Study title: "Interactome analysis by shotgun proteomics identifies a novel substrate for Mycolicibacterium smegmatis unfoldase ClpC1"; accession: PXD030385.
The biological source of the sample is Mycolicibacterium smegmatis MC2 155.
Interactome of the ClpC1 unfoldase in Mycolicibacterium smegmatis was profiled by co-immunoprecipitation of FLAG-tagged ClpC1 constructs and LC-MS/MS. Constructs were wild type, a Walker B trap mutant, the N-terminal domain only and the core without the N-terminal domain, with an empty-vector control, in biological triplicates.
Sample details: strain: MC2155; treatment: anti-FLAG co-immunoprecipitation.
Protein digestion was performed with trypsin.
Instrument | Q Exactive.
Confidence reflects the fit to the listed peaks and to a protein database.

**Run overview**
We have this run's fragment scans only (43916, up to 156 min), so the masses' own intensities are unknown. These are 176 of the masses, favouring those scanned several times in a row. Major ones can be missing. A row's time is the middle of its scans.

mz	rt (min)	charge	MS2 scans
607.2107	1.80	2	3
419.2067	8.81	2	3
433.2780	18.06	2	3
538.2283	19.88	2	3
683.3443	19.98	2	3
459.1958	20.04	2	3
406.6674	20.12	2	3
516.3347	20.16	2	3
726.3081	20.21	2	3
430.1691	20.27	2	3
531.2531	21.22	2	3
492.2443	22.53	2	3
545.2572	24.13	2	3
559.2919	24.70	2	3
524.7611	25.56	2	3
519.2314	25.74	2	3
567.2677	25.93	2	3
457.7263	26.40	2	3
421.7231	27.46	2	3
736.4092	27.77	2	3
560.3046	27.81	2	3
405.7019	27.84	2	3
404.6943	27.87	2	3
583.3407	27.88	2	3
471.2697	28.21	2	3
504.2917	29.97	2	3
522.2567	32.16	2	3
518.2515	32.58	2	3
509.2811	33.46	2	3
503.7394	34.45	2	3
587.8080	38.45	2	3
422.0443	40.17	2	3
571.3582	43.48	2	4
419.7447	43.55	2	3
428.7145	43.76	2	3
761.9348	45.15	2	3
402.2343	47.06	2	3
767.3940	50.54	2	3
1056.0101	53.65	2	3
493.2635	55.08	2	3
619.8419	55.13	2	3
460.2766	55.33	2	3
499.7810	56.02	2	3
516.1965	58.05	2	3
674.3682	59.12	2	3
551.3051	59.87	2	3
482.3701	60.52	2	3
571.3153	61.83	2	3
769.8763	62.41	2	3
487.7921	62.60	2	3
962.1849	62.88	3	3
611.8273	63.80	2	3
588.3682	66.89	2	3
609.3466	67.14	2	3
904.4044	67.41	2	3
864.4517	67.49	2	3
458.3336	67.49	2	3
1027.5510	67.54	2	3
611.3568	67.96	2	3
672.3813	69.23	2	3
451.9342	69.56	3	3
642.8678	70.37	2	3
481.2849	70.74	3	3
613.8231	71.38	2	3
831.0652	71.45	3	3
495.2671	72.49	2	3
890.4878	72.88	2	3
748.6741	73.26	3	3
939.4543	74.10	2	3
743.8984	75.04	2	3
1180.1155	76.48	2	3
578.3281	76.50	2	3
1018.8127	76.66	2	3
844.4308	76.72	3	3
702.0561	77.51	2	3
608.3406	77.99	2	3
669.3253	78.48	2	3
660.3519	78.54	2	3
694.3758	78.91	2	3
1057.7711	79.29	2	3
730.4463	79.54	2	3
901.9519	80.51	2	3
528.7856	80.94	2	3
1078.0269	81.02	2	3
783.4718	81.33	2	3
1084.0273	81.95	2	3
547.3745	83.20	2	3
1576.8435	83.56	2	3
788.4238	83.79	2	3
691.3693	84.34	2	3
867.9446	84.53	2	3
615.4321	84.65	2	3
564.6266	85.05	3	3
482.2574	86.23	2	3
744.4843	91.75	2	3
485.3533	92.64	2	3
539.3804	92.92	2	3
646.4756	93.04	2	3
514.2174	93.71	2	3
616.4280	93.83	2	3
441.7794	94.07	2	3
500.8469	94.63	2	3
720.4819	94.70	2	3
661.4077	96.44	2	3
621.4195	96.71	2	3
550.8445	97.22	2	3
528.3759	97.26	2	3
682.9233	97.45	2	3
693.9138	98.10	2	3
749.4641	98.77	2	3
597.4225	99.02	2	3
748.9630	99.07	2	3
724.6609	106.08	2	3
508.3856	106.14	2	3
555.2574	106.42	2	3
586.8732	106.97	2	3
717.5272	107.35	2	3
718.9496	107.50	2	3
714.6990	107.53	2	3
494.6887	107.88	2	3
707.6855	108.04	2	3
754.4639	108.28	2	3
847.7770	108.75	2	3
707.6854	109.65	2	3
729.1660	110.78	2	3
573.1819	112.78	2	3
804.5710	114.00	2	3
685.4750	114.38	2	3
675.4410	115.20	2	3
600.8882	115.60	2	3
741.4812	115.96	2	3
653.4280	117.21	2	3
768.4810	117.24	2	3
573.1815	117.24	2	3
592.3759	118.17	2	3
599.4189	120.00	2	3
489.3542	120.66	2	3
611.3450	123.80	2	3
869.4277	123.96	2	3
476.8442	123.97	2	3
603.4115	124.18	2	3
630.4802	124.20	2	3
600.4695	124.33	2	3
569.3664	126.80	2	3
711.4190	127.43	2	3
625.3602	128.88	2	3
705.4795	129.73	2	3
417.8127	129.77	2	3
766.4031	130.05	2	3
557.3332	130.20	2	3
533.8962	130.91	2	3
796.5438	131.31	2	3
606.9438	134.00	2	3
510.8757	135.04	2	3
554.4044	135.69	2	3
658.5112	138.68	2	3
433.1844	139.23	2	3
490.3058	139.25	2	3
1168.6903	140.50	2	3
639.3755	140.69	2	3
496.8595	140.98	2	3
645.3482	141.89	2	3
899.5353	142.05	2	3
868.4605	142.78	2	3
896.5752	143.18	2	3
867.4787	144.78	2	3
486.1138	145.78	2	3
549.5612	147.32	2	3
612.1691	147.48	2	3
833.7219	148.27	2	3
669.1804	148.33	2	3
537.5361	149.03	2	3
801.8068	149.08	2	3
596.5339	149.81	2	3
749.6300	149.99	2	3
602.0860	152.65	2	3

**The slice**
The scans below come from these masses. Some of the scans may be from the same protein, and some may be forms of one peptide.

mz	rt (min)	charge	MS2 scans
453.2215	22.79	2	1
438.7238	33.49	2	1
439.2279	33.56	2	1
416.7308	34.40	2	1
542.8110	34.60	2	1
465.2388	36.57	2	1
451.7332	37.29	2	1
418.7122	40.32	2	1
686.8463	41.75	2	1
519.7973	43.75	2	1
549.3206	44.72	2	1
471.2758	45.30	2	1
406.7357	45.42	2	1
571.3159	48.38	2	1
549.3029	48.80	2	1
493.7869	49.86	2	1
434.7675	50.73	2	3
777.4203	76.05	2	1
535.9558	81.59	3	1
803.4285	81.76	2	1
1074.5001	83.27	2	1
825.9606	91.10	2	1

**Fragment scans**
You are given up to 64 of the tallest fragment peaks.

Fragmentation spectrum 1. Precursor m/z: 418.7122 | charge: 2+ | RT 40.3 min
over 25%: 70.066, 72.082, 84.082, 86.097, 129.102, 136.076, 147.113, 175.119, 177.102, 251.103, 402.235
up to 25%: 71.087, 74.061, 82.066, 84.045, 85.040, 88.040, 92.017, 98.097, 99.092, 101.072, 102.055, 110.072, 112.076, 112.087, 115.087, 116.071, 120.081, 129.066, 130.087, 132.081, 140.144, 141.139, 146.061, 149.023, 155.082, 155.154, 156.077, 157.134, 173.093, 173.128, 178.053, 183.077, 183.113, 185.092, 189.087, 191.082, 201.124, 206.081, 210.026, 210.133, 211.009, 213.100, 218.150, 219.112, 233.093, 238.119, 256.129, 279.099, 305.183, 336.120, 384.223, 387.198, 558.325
Ions assigned:
* 251.103 = a2
* 136.076 = immonium Y
* 402.235 = y4
* 70.066 = immonium P
* 72.082 = immonium V
* 129.102 = y1-H2O
* 147.113 = y1
* 84.082 = immonium K-NH3
* 218.150 = y2
* 130.087 = y1-NH3
* 558.325 = y6
* 88.040 = a1
* 279.099 = b2
* 201.124 = y2-NH3
* 305.183 = y3
* 238.119 = int. PSA-H2O
* 256.129 = int. PSA
* 336.120 = b3
* 384.223 = y4-H2O
* 185.092 = int. PS
Putative IDs:
1. DYGVPSAK (very strong)

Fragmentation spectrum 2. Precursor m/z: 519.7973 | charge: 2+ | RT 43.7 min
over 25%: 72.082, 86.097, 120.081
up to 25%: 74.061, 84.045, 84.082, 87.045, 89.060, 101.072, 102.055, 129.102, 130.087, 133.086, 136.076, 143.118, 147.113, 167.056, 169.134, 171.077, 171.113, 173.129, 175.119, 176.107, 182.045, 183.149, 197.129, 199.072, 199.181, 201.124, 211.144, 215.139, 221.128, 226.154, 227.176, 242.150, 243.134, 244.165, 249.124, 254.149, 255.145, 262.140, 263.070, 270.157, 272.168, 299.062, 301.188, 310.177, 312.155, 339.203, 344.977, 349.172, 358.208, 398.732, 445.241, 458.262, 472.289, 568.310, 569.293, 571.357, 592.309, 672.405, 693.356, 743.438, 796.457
Ions assigned:
* 86.097 = immonium L/I
* 72.082 = immonium V
* 215.139 = a2
* 458.262 = y4
* 84.082 = immonium K-NH3
* 129.102 = y1-H2O
* 147.113 = y1
* 262.140 = y2
* 130.087 = y1-NH3
* 243.134 = b2
* 339.203 = int. PLQ
* 101.072 = immonium Q
* 84.045 = immonium E-H2O
* 569.293 = y5-NH3
* 796.457 = y7
* 398.732 = y7++
* 102.055 = immonium E
* 312.155 = int. PVD
* 568.310 = y5-H2O
Putative IDs:
1. IEPLQPVDK (very strong)

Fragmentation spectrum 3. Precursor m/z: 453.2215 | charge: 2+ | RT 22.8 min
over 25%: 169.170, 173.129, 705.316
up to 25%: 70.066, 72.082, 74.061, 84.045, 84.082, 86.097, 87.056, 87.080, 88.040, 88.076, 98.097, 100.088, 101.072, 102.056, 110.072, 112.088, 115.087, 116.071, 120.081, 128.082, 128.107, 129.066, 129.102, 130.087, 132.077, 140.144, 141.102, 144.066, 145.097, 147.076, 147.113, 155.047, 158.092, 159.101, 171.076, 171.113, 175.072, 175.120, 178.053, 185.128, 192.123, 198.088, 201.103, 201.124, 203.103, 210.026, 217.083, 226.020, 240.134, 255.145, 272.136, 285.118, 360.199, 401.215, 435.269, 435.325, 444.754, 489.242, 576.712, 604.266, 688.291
Ions assigned:
* 173.129 = a2
* 705.316 = y6
* 72.082 = immonium V
* 74.061 = a1
* 175.120 = y1
* 201.124 = b2
* 84.045 = immonium E-H2O
* 489.242 = y4
* 360.199 = y3
* 102.056 = immonium E
* 158.092 = y1-NH3
* 112.088 = immonium R-NH3
* 604.266 = y5
* 272.136 = y2-NH3
* 88.040 = immonium D
* 87.056 = immonium N
* 688.291 = y6-NH3
Putative IDs:
1. TVTDEANR (very strong)

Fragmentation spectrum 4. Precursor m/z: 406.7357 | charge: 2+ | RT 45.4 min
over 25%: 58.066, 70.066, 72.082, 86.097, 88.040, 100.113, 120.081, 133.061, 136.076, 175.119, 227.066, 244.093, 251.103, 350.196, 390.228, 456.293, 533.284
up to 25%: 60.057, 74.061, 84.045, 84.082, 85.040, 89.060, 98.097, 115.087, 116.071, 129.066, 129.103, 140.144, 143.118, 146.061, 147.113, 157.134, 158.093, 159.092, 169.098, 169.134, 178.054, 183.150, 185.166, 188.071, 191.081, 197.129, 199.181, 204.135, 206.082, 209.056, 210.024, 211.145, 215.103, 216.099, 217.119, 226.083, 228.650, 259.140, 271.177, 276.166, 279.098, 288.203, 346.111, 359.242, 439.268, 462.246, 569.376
Ions assigned:
* 456.293 = y4
* 244.093 = b2
* 86.097 = immonium L/I
* 70.066 = immonium P
* 175.119 = y1
* 88.040 = a1
* 227.066 = b2-NH3
* 569.376 = y5
* 169.098 = int. PA
* 158.093 = y1-NH3
* 226.083 = b2-H2O
* 84.045 = immonium Q-NH3
* 228.650 = y4++
* 439.268 = y4-NH3
* 359.242 = y3
* 216.099 = a2
* 288.203 = y2
* 211.145 = int. LP
* 183.150 = int. LP-CO
* 271.177 = y2-NH3
Putative IDs:
1. DQLPALR (very strong)

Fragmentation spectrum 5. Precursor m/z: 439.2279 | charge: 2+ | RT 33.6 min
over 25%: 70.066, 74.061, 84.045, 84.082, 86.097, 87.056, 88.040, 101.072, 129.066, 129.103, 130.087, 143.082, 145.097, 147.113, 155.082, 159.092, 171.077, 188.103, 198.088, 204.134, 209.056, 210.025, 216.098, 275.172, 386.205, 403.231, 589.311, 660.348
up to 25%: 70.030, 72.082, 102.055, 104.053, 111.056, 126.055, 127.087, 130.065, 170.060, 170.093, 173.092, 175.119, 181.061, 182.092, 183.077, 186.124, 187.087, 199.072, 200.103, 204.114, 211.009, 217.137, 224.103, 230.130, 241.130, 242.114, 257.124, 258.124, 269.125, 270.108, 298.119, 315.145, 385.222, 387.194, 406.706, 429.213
Ions assigned:
* 275.172 = y3
* 87.056 = a1
* 188.103 = a2
* 129.103 = y1-H2O
* 159.092 = immonium W
* 74.061 = immonium T
* 84.082 = immonium K-NH3
* 216.098 = b2
* 204.134 = y2
* 147.113 = y1
* 101.072 = immonium Q
* 589.311 = y5
* 84.045 = immonium Q-NH3
* 129.066 = int. AG
* 386.205 = y4-NH3
* 403.231 = y4
* 130.087 = y1-NH3
* 660.348 = y6
* 155.082 = int. TA-H2O
* 198.088 = b2-H2O
* 145.097 = int. TA-CO
* 385.222 = y4-H2O
* 315.145 = int. WQ
* 258.124 = int. AW
* 186.124 = y2-H2O
* 269.125 = b3-H2O
* 199.072 = b2-NH3
* 200.103 = int. QA
* 173.092 = int. TA
* 270.108 = b3-NH3
* 230.130 = int. AW-CO
* 429.213 = parent-H2O++
* 257.124 = int. QAG
Putative IDs:
1. NTAWQAGK with an M+2 precursor (very strong)

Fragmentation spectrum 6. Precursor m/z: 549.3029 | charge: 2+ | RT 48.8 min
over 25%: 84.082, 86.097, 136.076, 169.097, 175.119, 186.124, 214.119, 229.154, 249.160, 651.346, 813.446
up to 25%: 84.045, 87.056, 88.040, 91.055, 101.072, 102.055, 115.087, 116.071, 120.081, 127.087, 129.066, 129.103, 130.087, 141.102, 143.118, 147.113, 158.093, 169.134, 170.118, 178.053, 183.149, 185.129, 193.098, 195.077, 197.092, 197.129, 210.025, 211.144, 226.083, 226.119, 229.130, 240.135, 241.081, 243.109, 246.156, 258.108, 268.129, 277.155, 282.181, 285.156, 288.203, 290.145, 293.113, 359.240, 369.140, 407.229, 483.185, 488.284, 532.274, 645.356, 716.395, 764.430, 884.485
Ions assigned:
* 186.124 = a2
* 86.097 = immonium L/I
* 214.119 = b2
* 175.119 = y1
* 813.446 = y7
* 84.045 = immonium E-H2O
* 285.156 = b3
* 884.485 = y8
* 282.181 = int. PAL
* 716.395 = y6
* 645.356 = y5
* 290.145 = y2
* 532.274 = y4
* 158.093 = y1-NH3
* 88.040 = immonium D
* 197.092 = b2-NH3
* 87.056 = a1
* 268.129 = b3-NH3
* 240.135 = int. APA
* 407.229 = y7++
* 102.055 = immonium E
Putative IDs:
1. NVAPALLEDR (very strong)

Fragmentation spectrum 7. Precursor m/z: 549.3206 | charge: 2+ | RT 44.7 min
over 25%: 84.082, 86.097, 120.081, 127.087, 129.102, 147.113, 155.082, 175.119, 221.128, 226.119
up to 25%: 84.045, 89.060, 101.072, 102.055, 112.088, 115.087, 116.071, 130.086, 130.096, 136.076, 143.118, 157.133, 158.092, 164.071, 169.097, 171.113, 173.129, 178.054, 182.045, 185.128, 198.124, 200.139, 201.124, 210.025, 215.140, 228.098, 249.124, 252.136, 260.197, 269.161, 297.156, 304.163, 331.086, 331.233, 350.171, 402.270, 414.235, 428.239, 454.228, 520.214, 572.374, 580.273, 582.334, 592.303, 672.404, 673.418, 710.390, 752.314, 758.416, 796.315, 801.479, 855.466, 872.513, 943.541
Ions assigned:
* 86.097 = immonium L/I
* 155.082 = b2
* 129.102 = y1-H2O
* 127.087 = a2
* 226.119 = b3
* 84.082 = immonium K-NH3
* 147.113 = y1
* 673.418 = y7
* 130.086 = y1-NH3
* 297.156 = b4
* 402.270 = y4
* 872.513 = y9
* 84.045 = immonium Q-NH3
* 269.161 = a4
* 943.541 = y10
* 801.479 = y8
* 101.072 = immonium Q
* 331.233 = y3
* 260.197 = y2
* 572.374 = y6
* 198.124 = a3
Putative IDs:
1. GPAAQTGIAALK (very strong)

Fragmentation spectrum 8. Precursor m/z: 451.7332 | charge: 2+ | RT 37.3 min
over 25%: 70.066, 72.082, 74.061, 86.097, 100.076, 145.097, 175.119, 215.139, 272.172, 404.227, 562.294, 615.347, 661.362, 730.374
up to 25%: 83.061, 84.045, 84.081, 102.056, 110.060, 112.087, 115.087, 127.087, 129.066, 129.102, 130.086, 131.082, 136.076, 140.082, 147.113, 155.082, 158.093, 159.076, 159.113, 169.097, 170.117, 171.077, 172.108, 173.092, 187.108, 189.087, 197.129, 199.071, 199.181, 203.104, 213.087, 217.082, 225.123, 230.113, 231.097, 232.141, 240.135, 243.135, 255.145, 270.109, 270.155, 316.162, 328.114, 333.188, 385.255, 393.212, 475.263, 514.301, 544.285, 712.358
Ions assigned:
* 86.097 = immonium L/I
* 145.097 = a2
* 70.066 = immonium P
* 175.119 = y1
* 615.347 = y5
* 74.061 = immonium T
* 272.172 = y2
* 730.374 = y6
* 173.092 = b2
* 255.145 = y2-NH3
* 385.255 = y3
* 514.301 = y4
* 84.045 = immonium E-H2O
* 158.093 = y1-NH3
* 102.056 = immonium E
* 155.082 = b2-H2O
* 112.087 = immonium R-NH3
* 270.109 = b3-H2O
* 712.358 = y6-H2O
Putative IDs:
1. ATDTELPR (very strong)
Likely co-fragmented peptide: EIVSAATGR, 2+, precursor 452.25. Ions: y2 232.141, b2 243.135, y3 333.188, y4 404.227, y5 475.263, y6 562.294, y7 661.362

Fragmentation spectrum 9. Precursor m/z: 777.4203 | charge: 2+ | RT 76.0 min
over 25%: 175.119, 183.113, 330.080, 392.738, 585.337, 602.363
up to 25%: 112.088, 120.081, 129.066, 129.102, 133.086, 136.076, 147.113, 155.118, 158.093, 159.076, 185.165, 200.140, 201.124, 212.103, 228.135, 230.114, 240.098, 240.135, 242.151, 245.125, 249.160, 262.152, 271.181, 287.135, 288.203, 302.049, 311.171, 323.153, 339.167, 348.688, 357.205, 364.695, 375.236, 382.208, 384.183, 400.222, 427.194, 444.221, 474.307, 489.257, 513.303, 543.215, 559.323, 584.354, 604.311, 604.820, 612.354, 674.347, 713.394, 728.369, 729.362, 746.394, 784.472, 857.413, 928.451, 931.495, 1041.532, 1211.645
Ions assigned:
* 175.119 = y1
* 928.451 = y9
* 444.221 = y4
* 1041.532 = y10
* 728.369 = y7
* 230.114 = b3
* 159.076 = b2
* 1211.645 = y12
* 857.413 = y8
* 382.208 = b5-H2O
* 158.093 = y1-NH3
* 427.194 = y4-NH3
* 400.222 = b5
* 513.303 = b6
* 112.088 = immonium R-NH3
* 242.151 = int. ALG
* 212.103 = b3-H2O
Putative IDs:
1. SAALGLIAEGVQPGDR (very strong)

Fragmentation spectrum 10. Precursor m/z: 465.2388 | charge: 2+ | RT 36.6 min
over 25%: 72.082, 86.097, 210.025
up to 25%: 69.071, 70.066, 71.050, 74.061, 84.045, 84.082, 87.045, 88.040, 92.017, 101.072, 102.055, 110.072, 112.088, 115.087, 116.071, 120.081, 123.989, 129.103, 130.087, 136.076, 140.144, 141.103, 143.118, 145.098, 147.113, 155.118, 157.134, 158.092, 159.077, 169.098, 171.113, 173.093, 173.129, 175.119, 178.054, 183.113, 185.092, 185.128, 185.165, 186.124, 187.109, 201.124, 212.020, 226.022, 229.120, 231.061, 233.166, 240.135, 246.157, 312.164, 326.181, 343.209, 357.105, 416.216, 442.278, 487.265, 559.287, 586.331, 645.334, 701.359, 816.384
Ions assigned:
* 86.097 = immonium L/I
* 72.082 = immonium V
* 70.066 = immonium P
* 175.119 = y1
* 586.331 = y6
* 701.359 = y7
* 343.209 = y3
* 326.181 = y3-NH3
* 201.124 = a2
* 816.384 = y8
* 158.092 = y1-NH3
* 169.098 = int. PA
* 229.120 = b2
* 187.109 = int. SV
* 112.088 = immonium R-NH3
* 246.157 = y2
* 442.278 = y4
* 88.040 = immonium D
* 141.103 = int. PA-CO
* 231.061 = int. DD
Putative IDs:
1. IDDGSVPAR (very strong)

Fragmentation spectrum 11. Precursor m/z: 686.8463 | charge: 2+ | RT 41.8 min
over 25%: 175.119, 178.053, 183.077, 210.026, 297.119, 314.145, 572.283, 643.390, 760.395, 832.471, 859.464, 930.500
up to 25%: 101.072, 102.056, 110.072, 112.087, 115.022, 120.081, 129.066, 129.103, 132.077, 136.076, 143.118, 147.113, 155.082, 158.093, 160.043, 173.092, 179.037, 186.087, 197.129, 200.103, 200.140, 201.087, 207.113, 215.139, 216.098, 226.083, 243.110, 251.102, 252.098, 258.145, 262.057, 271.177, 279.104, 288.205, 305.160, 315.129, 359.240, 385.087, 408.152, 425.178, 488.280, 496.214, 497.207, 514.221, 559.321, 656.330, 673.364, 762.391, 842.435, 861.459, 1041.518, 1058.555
Ions assigned:
* 760.395 = y7
* 859.464 = y8
* 175.119 = y1
* 930.500 = y9
* 297.119 = b3-H2O
* 183.077 = b2-H2O
* 314.145 = int. ANQ
* 243.110 = int. NQ
* 425.178 = b4-H2O
* 359.240 = y3
* 102.056 = a1
* 201.087 = b2
* 101.072 = immonium Q
* 673.364 = y6
* 158.093 = y1-NH3
* 559.321 = y5
* 173.092 = a2
* 288.205 = y2
* 315.129 = b3
* 1058.555 = y10
* 496.214 = b5-H2O
* 488.280 = y4
* 200.103 = int. QA
* 186.087 = int. AN
* 656.330 = y6-NH3
* 514.221 = b5
* 112.087 = immonium R-NH3
* 258.145 = int. AVS
* 842.435 = y8-NH3
* 271.177 = y2-NH3
Putative IDs:
1. EANQAVSNAEAIR (very strong)

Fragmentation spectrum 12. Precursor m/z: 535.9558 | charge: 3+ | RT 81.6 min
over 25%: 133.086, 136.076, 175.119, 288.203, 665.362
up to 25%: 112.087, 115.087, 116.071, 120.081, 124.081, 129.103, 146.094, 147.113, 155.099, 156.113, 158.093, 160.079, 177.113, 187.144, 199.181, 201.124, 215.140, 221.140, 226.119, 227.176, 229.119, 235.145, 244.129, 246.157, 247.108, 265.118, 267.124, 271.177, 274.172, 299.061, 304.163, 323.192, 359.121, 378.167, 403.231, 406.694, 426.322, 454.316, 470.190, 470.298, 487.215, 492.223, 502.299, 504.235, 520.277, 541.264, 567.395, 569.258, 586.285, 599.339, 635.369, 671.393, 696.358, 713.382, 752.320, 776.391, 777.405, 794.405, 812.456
Ions assigned:
* 288.203 = y2
* 665.362 = y5
* 175.119 = y1
* 136.076 = immonium Y
* 794.405 = y6
* 199.181 = a2
* 403.231 = y3
* 713.382 = b6
* 502.299 = y4
* 201.124 = int. VE-CO
* 271.177 = y2-NH3
* 158.093 = y1-NH3
* 487.215 = int. KDEN
* 776.391 = y6-H2O
* 812.456 = b7
* 599.339 = b5
* 244.129 = int. KD
* 359.121 = int. DEN
* 378.167 = int. YVD
* 227.176 = b2
* 470.298 = b4
* 229.119 = int. VE
* 112.087 = immonium R-NH3
* 696.358 = b6-NH3
Putative IDs:
1. LIKDENVEYVDIR (very strong)

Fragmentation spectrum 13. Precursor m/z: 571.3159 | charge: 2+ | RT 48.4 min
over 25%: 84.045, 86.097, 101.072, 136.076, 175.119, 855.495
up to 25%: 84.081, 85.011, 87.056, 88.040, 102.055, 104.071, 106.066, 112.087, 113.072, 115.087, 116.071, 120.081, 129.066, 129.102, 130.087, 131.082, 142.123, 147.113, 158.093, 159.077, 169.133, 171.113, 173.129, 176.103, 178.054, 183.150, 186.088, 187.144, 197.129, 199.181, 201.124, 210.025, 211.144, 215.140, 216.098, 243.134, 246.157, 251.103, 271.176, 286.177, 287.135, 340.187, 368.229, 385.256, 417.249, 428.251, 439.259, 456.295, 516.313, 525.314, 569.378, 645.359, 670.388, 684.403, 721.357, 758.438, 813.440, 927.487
Ions assigned:
* 86.097 = immonium L/I
* 175.119 = y1
* 84.045 = immonium E-H2O
* 569.378 = y5
* 385.256 = y3
* 927.487 = y8
* 187.144 = a2
* 684.403 = y6
* 158.093 = y1-NH3
* 456.295 = y4
* 197.129 = b2-H2O
* 368.229 = y3-NH3
* 102.055 = immonium E
* 215.140 = b2
* 87.056 = immonium N
* 439.259 = y4-NH3
* 271.176 = y2-NH3
* 112.087 = immonium R-NH3
* 813.440 = y7
* 88.040 = immonium D
Putative IDs:
1. LTNEDLAPLR (very strong)

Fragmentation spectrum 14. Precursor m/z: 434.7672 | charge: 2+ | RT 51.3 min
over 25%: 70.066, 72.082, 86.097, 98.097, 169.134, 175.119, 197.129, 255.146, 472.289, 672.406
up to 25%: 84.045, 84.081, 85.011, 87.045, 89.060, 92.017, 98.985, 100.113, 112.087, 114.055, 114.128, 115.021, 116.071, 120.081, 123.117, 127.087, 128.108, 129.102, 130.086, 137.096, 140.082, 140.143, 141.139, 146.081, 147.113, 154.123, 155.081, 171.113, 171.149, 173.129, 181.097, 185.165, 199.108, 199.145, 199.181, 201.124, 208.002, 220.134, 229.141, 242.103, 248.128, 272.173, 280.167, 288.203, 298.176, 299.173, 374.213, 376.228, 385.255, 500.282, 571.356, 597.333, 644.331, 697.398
Ions assigned: no assignments
Putative IDs: no reliable match

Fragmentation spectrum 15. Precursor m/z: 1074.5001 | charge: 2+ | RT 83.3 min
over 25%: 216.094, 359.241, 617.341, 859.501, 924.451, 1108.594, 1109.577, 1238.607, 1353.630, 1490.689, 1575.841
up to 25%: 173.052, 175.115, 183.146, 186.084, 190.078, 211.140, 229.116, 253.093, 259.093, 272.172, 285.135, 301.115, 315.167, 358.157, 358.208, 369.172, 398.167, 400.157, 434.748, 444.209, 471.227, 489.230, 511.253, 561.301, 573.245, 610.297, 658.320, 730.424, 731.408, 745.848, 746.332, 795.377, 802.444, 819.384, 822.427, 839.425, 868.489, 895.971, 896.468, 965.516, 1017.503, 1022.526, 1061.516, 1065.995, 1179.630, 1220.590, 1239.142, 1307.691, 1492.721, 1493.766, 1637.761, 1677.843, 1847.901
Ions assigned:
* 1490.689 = y14
* 1353.630 = y13
* 1238.607 = y12
* 924.451 = y17++
* 359.241 = y3
* 1637.761 = y15
* 731.408 = y7
* 301.115 = b3
* 1022.526 = y10
* 745.848 = y14++
* 802.444 = y8
* 398.167 = b4
* 1847.901 = y17
* 511.253 = b5
* 1065.995 = parent-NH3++
* 819.384 = y15++
* 561.301 = y5
* 610.297 = int. PLFHD
* 1220.590 = y12-H2O
* 658.320 = b6
* 795.377 = b7
* 965.516 = y9
Putative IDs:
1. DGQPLFHDESGYAGLSDIAR (strong)

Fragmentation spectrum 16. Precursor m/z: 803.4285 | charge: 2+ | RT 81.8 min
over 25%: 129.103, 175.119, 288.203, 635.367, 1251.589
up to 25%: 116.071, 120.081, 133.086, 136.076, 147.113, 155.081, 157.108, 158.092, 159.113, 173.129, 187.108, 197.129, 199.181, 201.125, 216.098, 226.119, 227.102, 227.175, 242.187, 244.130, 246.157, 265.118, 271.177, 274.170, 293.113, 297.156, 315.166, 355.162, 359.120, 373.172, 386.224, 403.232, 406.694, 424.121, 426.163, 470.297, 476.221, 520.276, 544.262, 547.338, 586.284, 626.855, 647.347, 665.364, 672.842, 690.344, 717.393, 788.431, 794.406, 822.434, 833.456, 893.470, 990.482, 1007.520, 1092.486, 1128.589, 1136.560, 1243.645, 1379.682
The same neutral mass as scan 12, in a different charge state and at about the same time. The peaks in common include that scan's b2, b4, y1, y2, y3, y5 and y6.
Ions assigned:
* 288.203 = y2
* 175.119 = y1
* 1251.589 = y10
* 199.181 = a2
* 794.406 = y6
* 136.076 = immonium Y
* 1007.520 = y8
* 1136.560 = y9
* 1379.682 = y11
* 690.344 = y11++
* 665.364 = y5
* 893.470 = y7
* 244.130 = int. KD
* 158.092 = y1-NH3
* 265.118 = int. EY-CO
* 271.177 = y2-NH3
* 403.232 = y3
* 470.297 = b4
* 373.172 = int. KDE
* 647.347 = y5-H2O
* 242.187 = int. IK
* 227.175 = b2
* 990.482 = y8-NH3
* 359.120 = int. DEN
* 355.162 = int. KDE-H2O
* 293.113 = int. EY
* 157.108 = y1-H2O
Putative IDs:
1. LIKDENVEYVDIR (very strong)

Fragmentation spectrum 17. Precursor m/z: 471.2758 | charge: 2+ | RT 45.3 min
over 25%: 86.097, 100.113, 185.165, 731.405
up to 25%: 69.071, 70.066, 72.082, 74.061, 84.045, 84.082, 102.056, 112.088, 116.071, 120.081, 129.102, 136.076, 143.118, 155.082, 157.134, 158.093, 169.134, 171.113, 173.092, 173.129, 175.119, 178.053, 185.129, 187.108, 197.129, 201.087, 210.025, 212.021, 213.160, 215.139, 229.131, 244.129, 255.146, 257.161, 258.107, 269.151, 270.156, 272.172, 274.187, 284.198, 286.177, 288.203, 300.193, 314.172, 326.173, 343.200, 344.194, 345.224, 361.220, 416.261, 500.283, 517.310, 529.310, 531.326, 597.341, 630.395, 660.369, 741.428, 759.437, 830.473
Ions assigned: no assignments
Putative IDs: none found

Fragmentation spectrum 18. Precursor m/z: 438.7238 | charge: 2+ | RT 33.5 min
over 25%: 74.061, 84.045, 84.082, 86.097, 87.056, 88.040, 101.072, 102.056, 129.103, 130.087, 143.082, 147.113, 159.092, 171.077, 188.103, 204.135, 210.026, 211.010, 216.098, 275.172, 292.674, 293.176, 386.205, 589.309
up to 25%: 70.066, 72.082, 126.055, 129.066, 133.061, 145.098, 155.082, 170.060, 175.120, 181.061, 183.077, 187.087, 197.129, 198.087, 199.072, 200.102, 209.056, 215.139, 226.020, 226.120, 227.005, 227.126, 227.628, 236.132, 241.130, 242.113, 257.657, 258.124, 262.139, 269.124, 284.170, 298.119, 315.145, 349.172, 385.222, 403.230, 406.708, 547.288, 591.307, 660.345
Ions assigned:
* 84.082 = immonium K-NH3
* 129.103 = y1-H2O
* 74.061 = immonium T
* 147.113 = y1
* 275.172 = y3
* 84.045 = immonium Q-NH3
* 87.056 = a1
* 159.092 = immonium W
* 188.103 = a2
* 130.087 = y1-NH3
* 216.098 = b2
* 589.309 = y5
* 101.072 = immonium Q
* 386.205 = y4-NH3
* 204.135 = y2
* 199.072 = b2-NH3
* 660.345 = y6
* 198.087 = b2-H2O
* 403.230 = y4
* 385.222 = y4-H2O
* 269.124 = b3-H2O
Putative IDs:
1. NTAWQAGK with an M+1 precursor (very strong)

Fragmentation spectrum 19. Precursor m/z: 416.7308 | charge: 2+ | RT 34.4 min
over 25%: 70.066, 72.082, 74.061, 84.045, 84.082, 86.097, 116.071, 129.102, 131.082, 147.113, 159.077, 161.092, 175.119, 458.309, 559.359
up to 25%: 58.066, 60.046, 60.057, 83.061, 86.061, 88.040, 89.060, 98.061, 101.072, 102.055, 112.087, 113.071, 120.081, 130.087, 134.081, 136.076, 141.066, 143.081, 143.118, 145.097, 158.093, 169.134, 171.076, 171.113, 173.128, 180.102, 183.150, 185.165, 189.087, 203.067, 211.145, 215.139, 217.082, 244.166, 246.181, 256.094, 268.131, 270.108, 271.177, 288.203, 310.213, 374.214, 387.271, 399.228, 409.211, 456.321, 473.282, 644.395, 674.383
Ions assigned:
* 86.097 = immonium L/I
* 74.061 = immonium T
* 175.119 = y1
* 72.082 = immonium V
* 131.082 = a2
* 458.309 = y4
* 159.077 = b2
* 559.359 = y5
* 387.271 = y3
* 288.203 = y2
* 674.383 = y6
* 60.046 = immonium S
* 158.093 = y1-NH3
* 88.040 = immonium D
* 271.177 = y2-NH3
* 256.094 = b3-H2O
* 141.066 = b2-H2O
* 112.087 = immonium R-NH3
Putative IDs:
1. ASDTAVIR (very strong)

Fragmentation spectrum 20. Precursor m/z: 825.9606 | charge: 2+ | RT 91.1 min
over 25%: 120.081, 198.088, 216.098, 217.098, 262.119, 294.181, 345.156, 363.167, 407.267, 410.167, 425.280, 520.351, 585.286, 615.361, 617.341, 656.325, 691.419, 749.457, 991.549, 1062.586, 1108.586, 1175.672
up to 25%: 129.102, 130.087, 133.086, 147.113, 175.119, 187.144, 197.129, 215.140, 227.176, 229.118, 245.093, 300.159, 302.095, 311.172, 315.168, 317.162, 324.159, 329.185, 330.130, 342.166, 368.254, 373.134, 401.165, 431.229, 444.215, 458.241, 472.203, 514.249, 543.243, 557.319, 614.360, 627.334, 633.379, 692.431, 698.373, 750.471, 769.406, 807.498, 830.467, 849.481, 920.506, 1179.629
Ions assigned:
* 262.119 = b2
* 120.081 = immonium F
* 345.156 = b3-H2O
* 363.167 = b3
* 1062.586 = y10
* 991.549 = y9
* 1175.672 = y11
* 294.181 = y2
* 407.267 = y3
* 520.351 = y4
* 458.241 = b4-H2O
* 129.102 = y1-H2O
* 920.506 = y8
* 147.113 = y1
* 373.134 = int. AADD
* 245.093 = b2-NH3
* 329.185 = int. NTL
* 330.130 = int. DDV
* 401.165 = int. ADDV
* 130.087 = y1-NH3
* 311.172 = int. NTL-H2O
* 849.481 = y7
Putative IDs:
1. FNTLLAAADDVLLFK (very strong)

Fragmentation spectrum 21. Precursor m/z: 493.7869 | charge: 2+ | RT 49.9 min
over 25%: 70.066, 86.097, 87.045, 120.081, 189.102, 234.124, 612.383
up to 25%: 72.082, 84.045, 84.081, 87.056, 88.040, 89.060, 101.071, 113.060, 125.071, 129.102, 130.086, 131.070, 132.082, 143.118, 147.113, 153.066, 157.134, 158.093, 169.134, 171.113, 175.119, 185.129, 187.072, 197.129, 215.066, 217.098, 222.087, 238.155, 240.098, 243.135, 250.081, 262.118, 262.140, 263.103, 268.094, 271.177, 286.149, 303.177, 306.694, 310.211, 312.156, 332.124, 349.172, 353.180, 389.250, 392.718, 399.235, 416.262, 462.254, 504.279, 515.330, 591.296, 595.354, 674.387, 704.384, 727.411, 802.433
Ions assigned:
* 86.097 = immonium L/I
* 175.119 = y1
* 157.134 = a2
* 88.040 = immonium D
* 101.071 = immonium Q
* 674.387 = y6
* 392.718 = y7-H2O++
* 84.045 = immonium Q-NH3
* 802.433 = y7
* 158.093 = y1-NH3
* 185.129 = b2
* 389.250 = y3
* 353.180 = b4-NH3
* 504.279 = y4
Putative IDs:
1. ALQGLDLTR (strong)

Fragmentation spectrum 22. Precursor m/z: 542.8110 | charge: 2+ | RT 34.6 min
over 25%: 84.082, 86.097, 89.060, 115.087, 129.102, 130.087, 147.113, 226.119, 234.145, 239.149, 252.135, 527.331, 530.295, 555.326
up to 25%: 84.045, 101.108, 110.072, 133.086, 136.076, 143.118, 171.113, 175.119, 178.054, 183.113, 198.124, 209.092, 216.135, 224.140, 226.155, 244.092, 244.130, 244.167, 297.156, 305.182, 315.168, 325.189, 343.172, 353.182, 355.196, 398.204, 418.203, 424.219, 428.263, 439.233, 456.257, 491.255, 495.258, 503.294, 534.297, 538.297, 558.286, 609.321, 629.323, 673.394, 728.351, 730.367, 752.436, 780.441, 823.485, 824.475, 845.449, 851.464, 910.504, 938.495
Ions assigned:
* 555.326 = b5
* 129.102 = y1-H2O
* 84.082 = immonium K-NH3
* 147.113 = y1
* 527.331 = a5
* 86.097 = immonium L/I
* 234.145 = y2
* 130.087 = y1-NH3
* 530.295 = y5
* 456.257 = b4
* 305.182 = y3
* 780.441 = b7
* 297.156 = int. PQA
* 343.172 = b3
* 84.045 = immonium E-H2O
* 216.135 = y2-H2O
* 534.297 = parent-NH3++
* 325.189 = int. VPQ
* 910.504 = y9-H2O
* 101.108 = immonium K
* 439.233 = b4-NH3
* 538.297 = b5-NH3
* 428.263 = a4
Putative IDs:
1. RGELVPQASK (very strong)

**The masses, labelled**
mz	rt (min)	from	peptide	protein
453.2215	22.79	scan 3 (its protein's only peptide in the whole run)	TVTDEANR	rplQ (rests on one peptide)
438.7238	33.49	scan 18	NTAWQAGK with an M+1 precursor	glnA
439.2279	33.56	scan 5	NTAWQAGK with an M+2 precursor	glnA
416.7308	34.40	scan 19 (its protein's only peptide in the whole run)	ASDTAVIR	fadE23 (rests on one peptide)
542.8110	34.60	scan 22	RGELVPQASK	ctaC
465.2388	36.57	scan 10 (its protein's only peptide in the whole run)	IDDGSVPAR	NAD(P)H dehydrogenase (quinone) (A0QT69) (rests on one peptide)
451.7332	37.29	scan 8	ATDTELPR	ctaC
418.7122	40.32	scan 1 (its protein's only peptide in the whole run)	DYGVPSAK	ksgA (rests on one peptide)
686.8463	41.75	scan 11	EANQAVSNAEAIR	Acyl-CoA synthetase (A0R042)
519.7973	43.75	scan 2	IEPLQPVDK	glnA
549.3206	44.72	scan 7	GPAAQTGIAALK	amidase (A0QZC2)
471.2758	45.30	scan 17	unknown	-
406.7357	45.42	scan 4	DQLPALR	Acyl-CoA synthetase (A0R042)
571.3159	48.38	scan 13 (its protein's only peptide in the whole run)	LTNEDLAPLR	Permease for cytosine/purines, uracil, thiamine, allantoin transporter (A0R475) (rests on one peptide)
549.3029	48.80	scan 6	NVAPALLEDR	Acyl-CoA synthetase (A0R042)
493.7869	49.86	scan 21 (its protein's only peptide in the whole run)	ALQGLDLTR	Hydrogenase accessory protein HypB (I7G7P8) (rests on one peptide)
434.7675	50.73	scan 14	unknown	-
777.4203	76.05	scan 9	SAALGLIAEGVQPGDR	Acyl-CoA synthetase (A0R042)
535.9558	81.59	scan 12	LIKDENVEYVDIR	glnA
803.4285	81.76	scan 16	LIKDENVEYVDIR	glnA
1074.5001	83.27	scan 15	DGQPLFHDESGYAGLSDIAR	glnA
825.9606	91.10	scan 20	FNTLLAAADDVLLFK	glnA

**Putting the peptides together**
- Scans 2, 5, 12, 15, 16, 18 and 20: 5 peptides of Glutamine synthetase (glnA, A0R079). These scans cover residues 12-24, 232-246, 251-258, 284-303 and 395-403 of its 478 residues.
- Scans 4, 6, 9 and 11: 4 peptides of Acyl-CoA synthetase (MSMEG_4254, A0R042). These scans cover residues 57-72, 137-143, 473-482 and 547-559 of its 599 residues.
- Scans 8 and 22: 2 peptides of cytochrome-c oxidase (ctaC, I7GD63). These scans cover residues 79-86 and 332-341 of its 341 residues.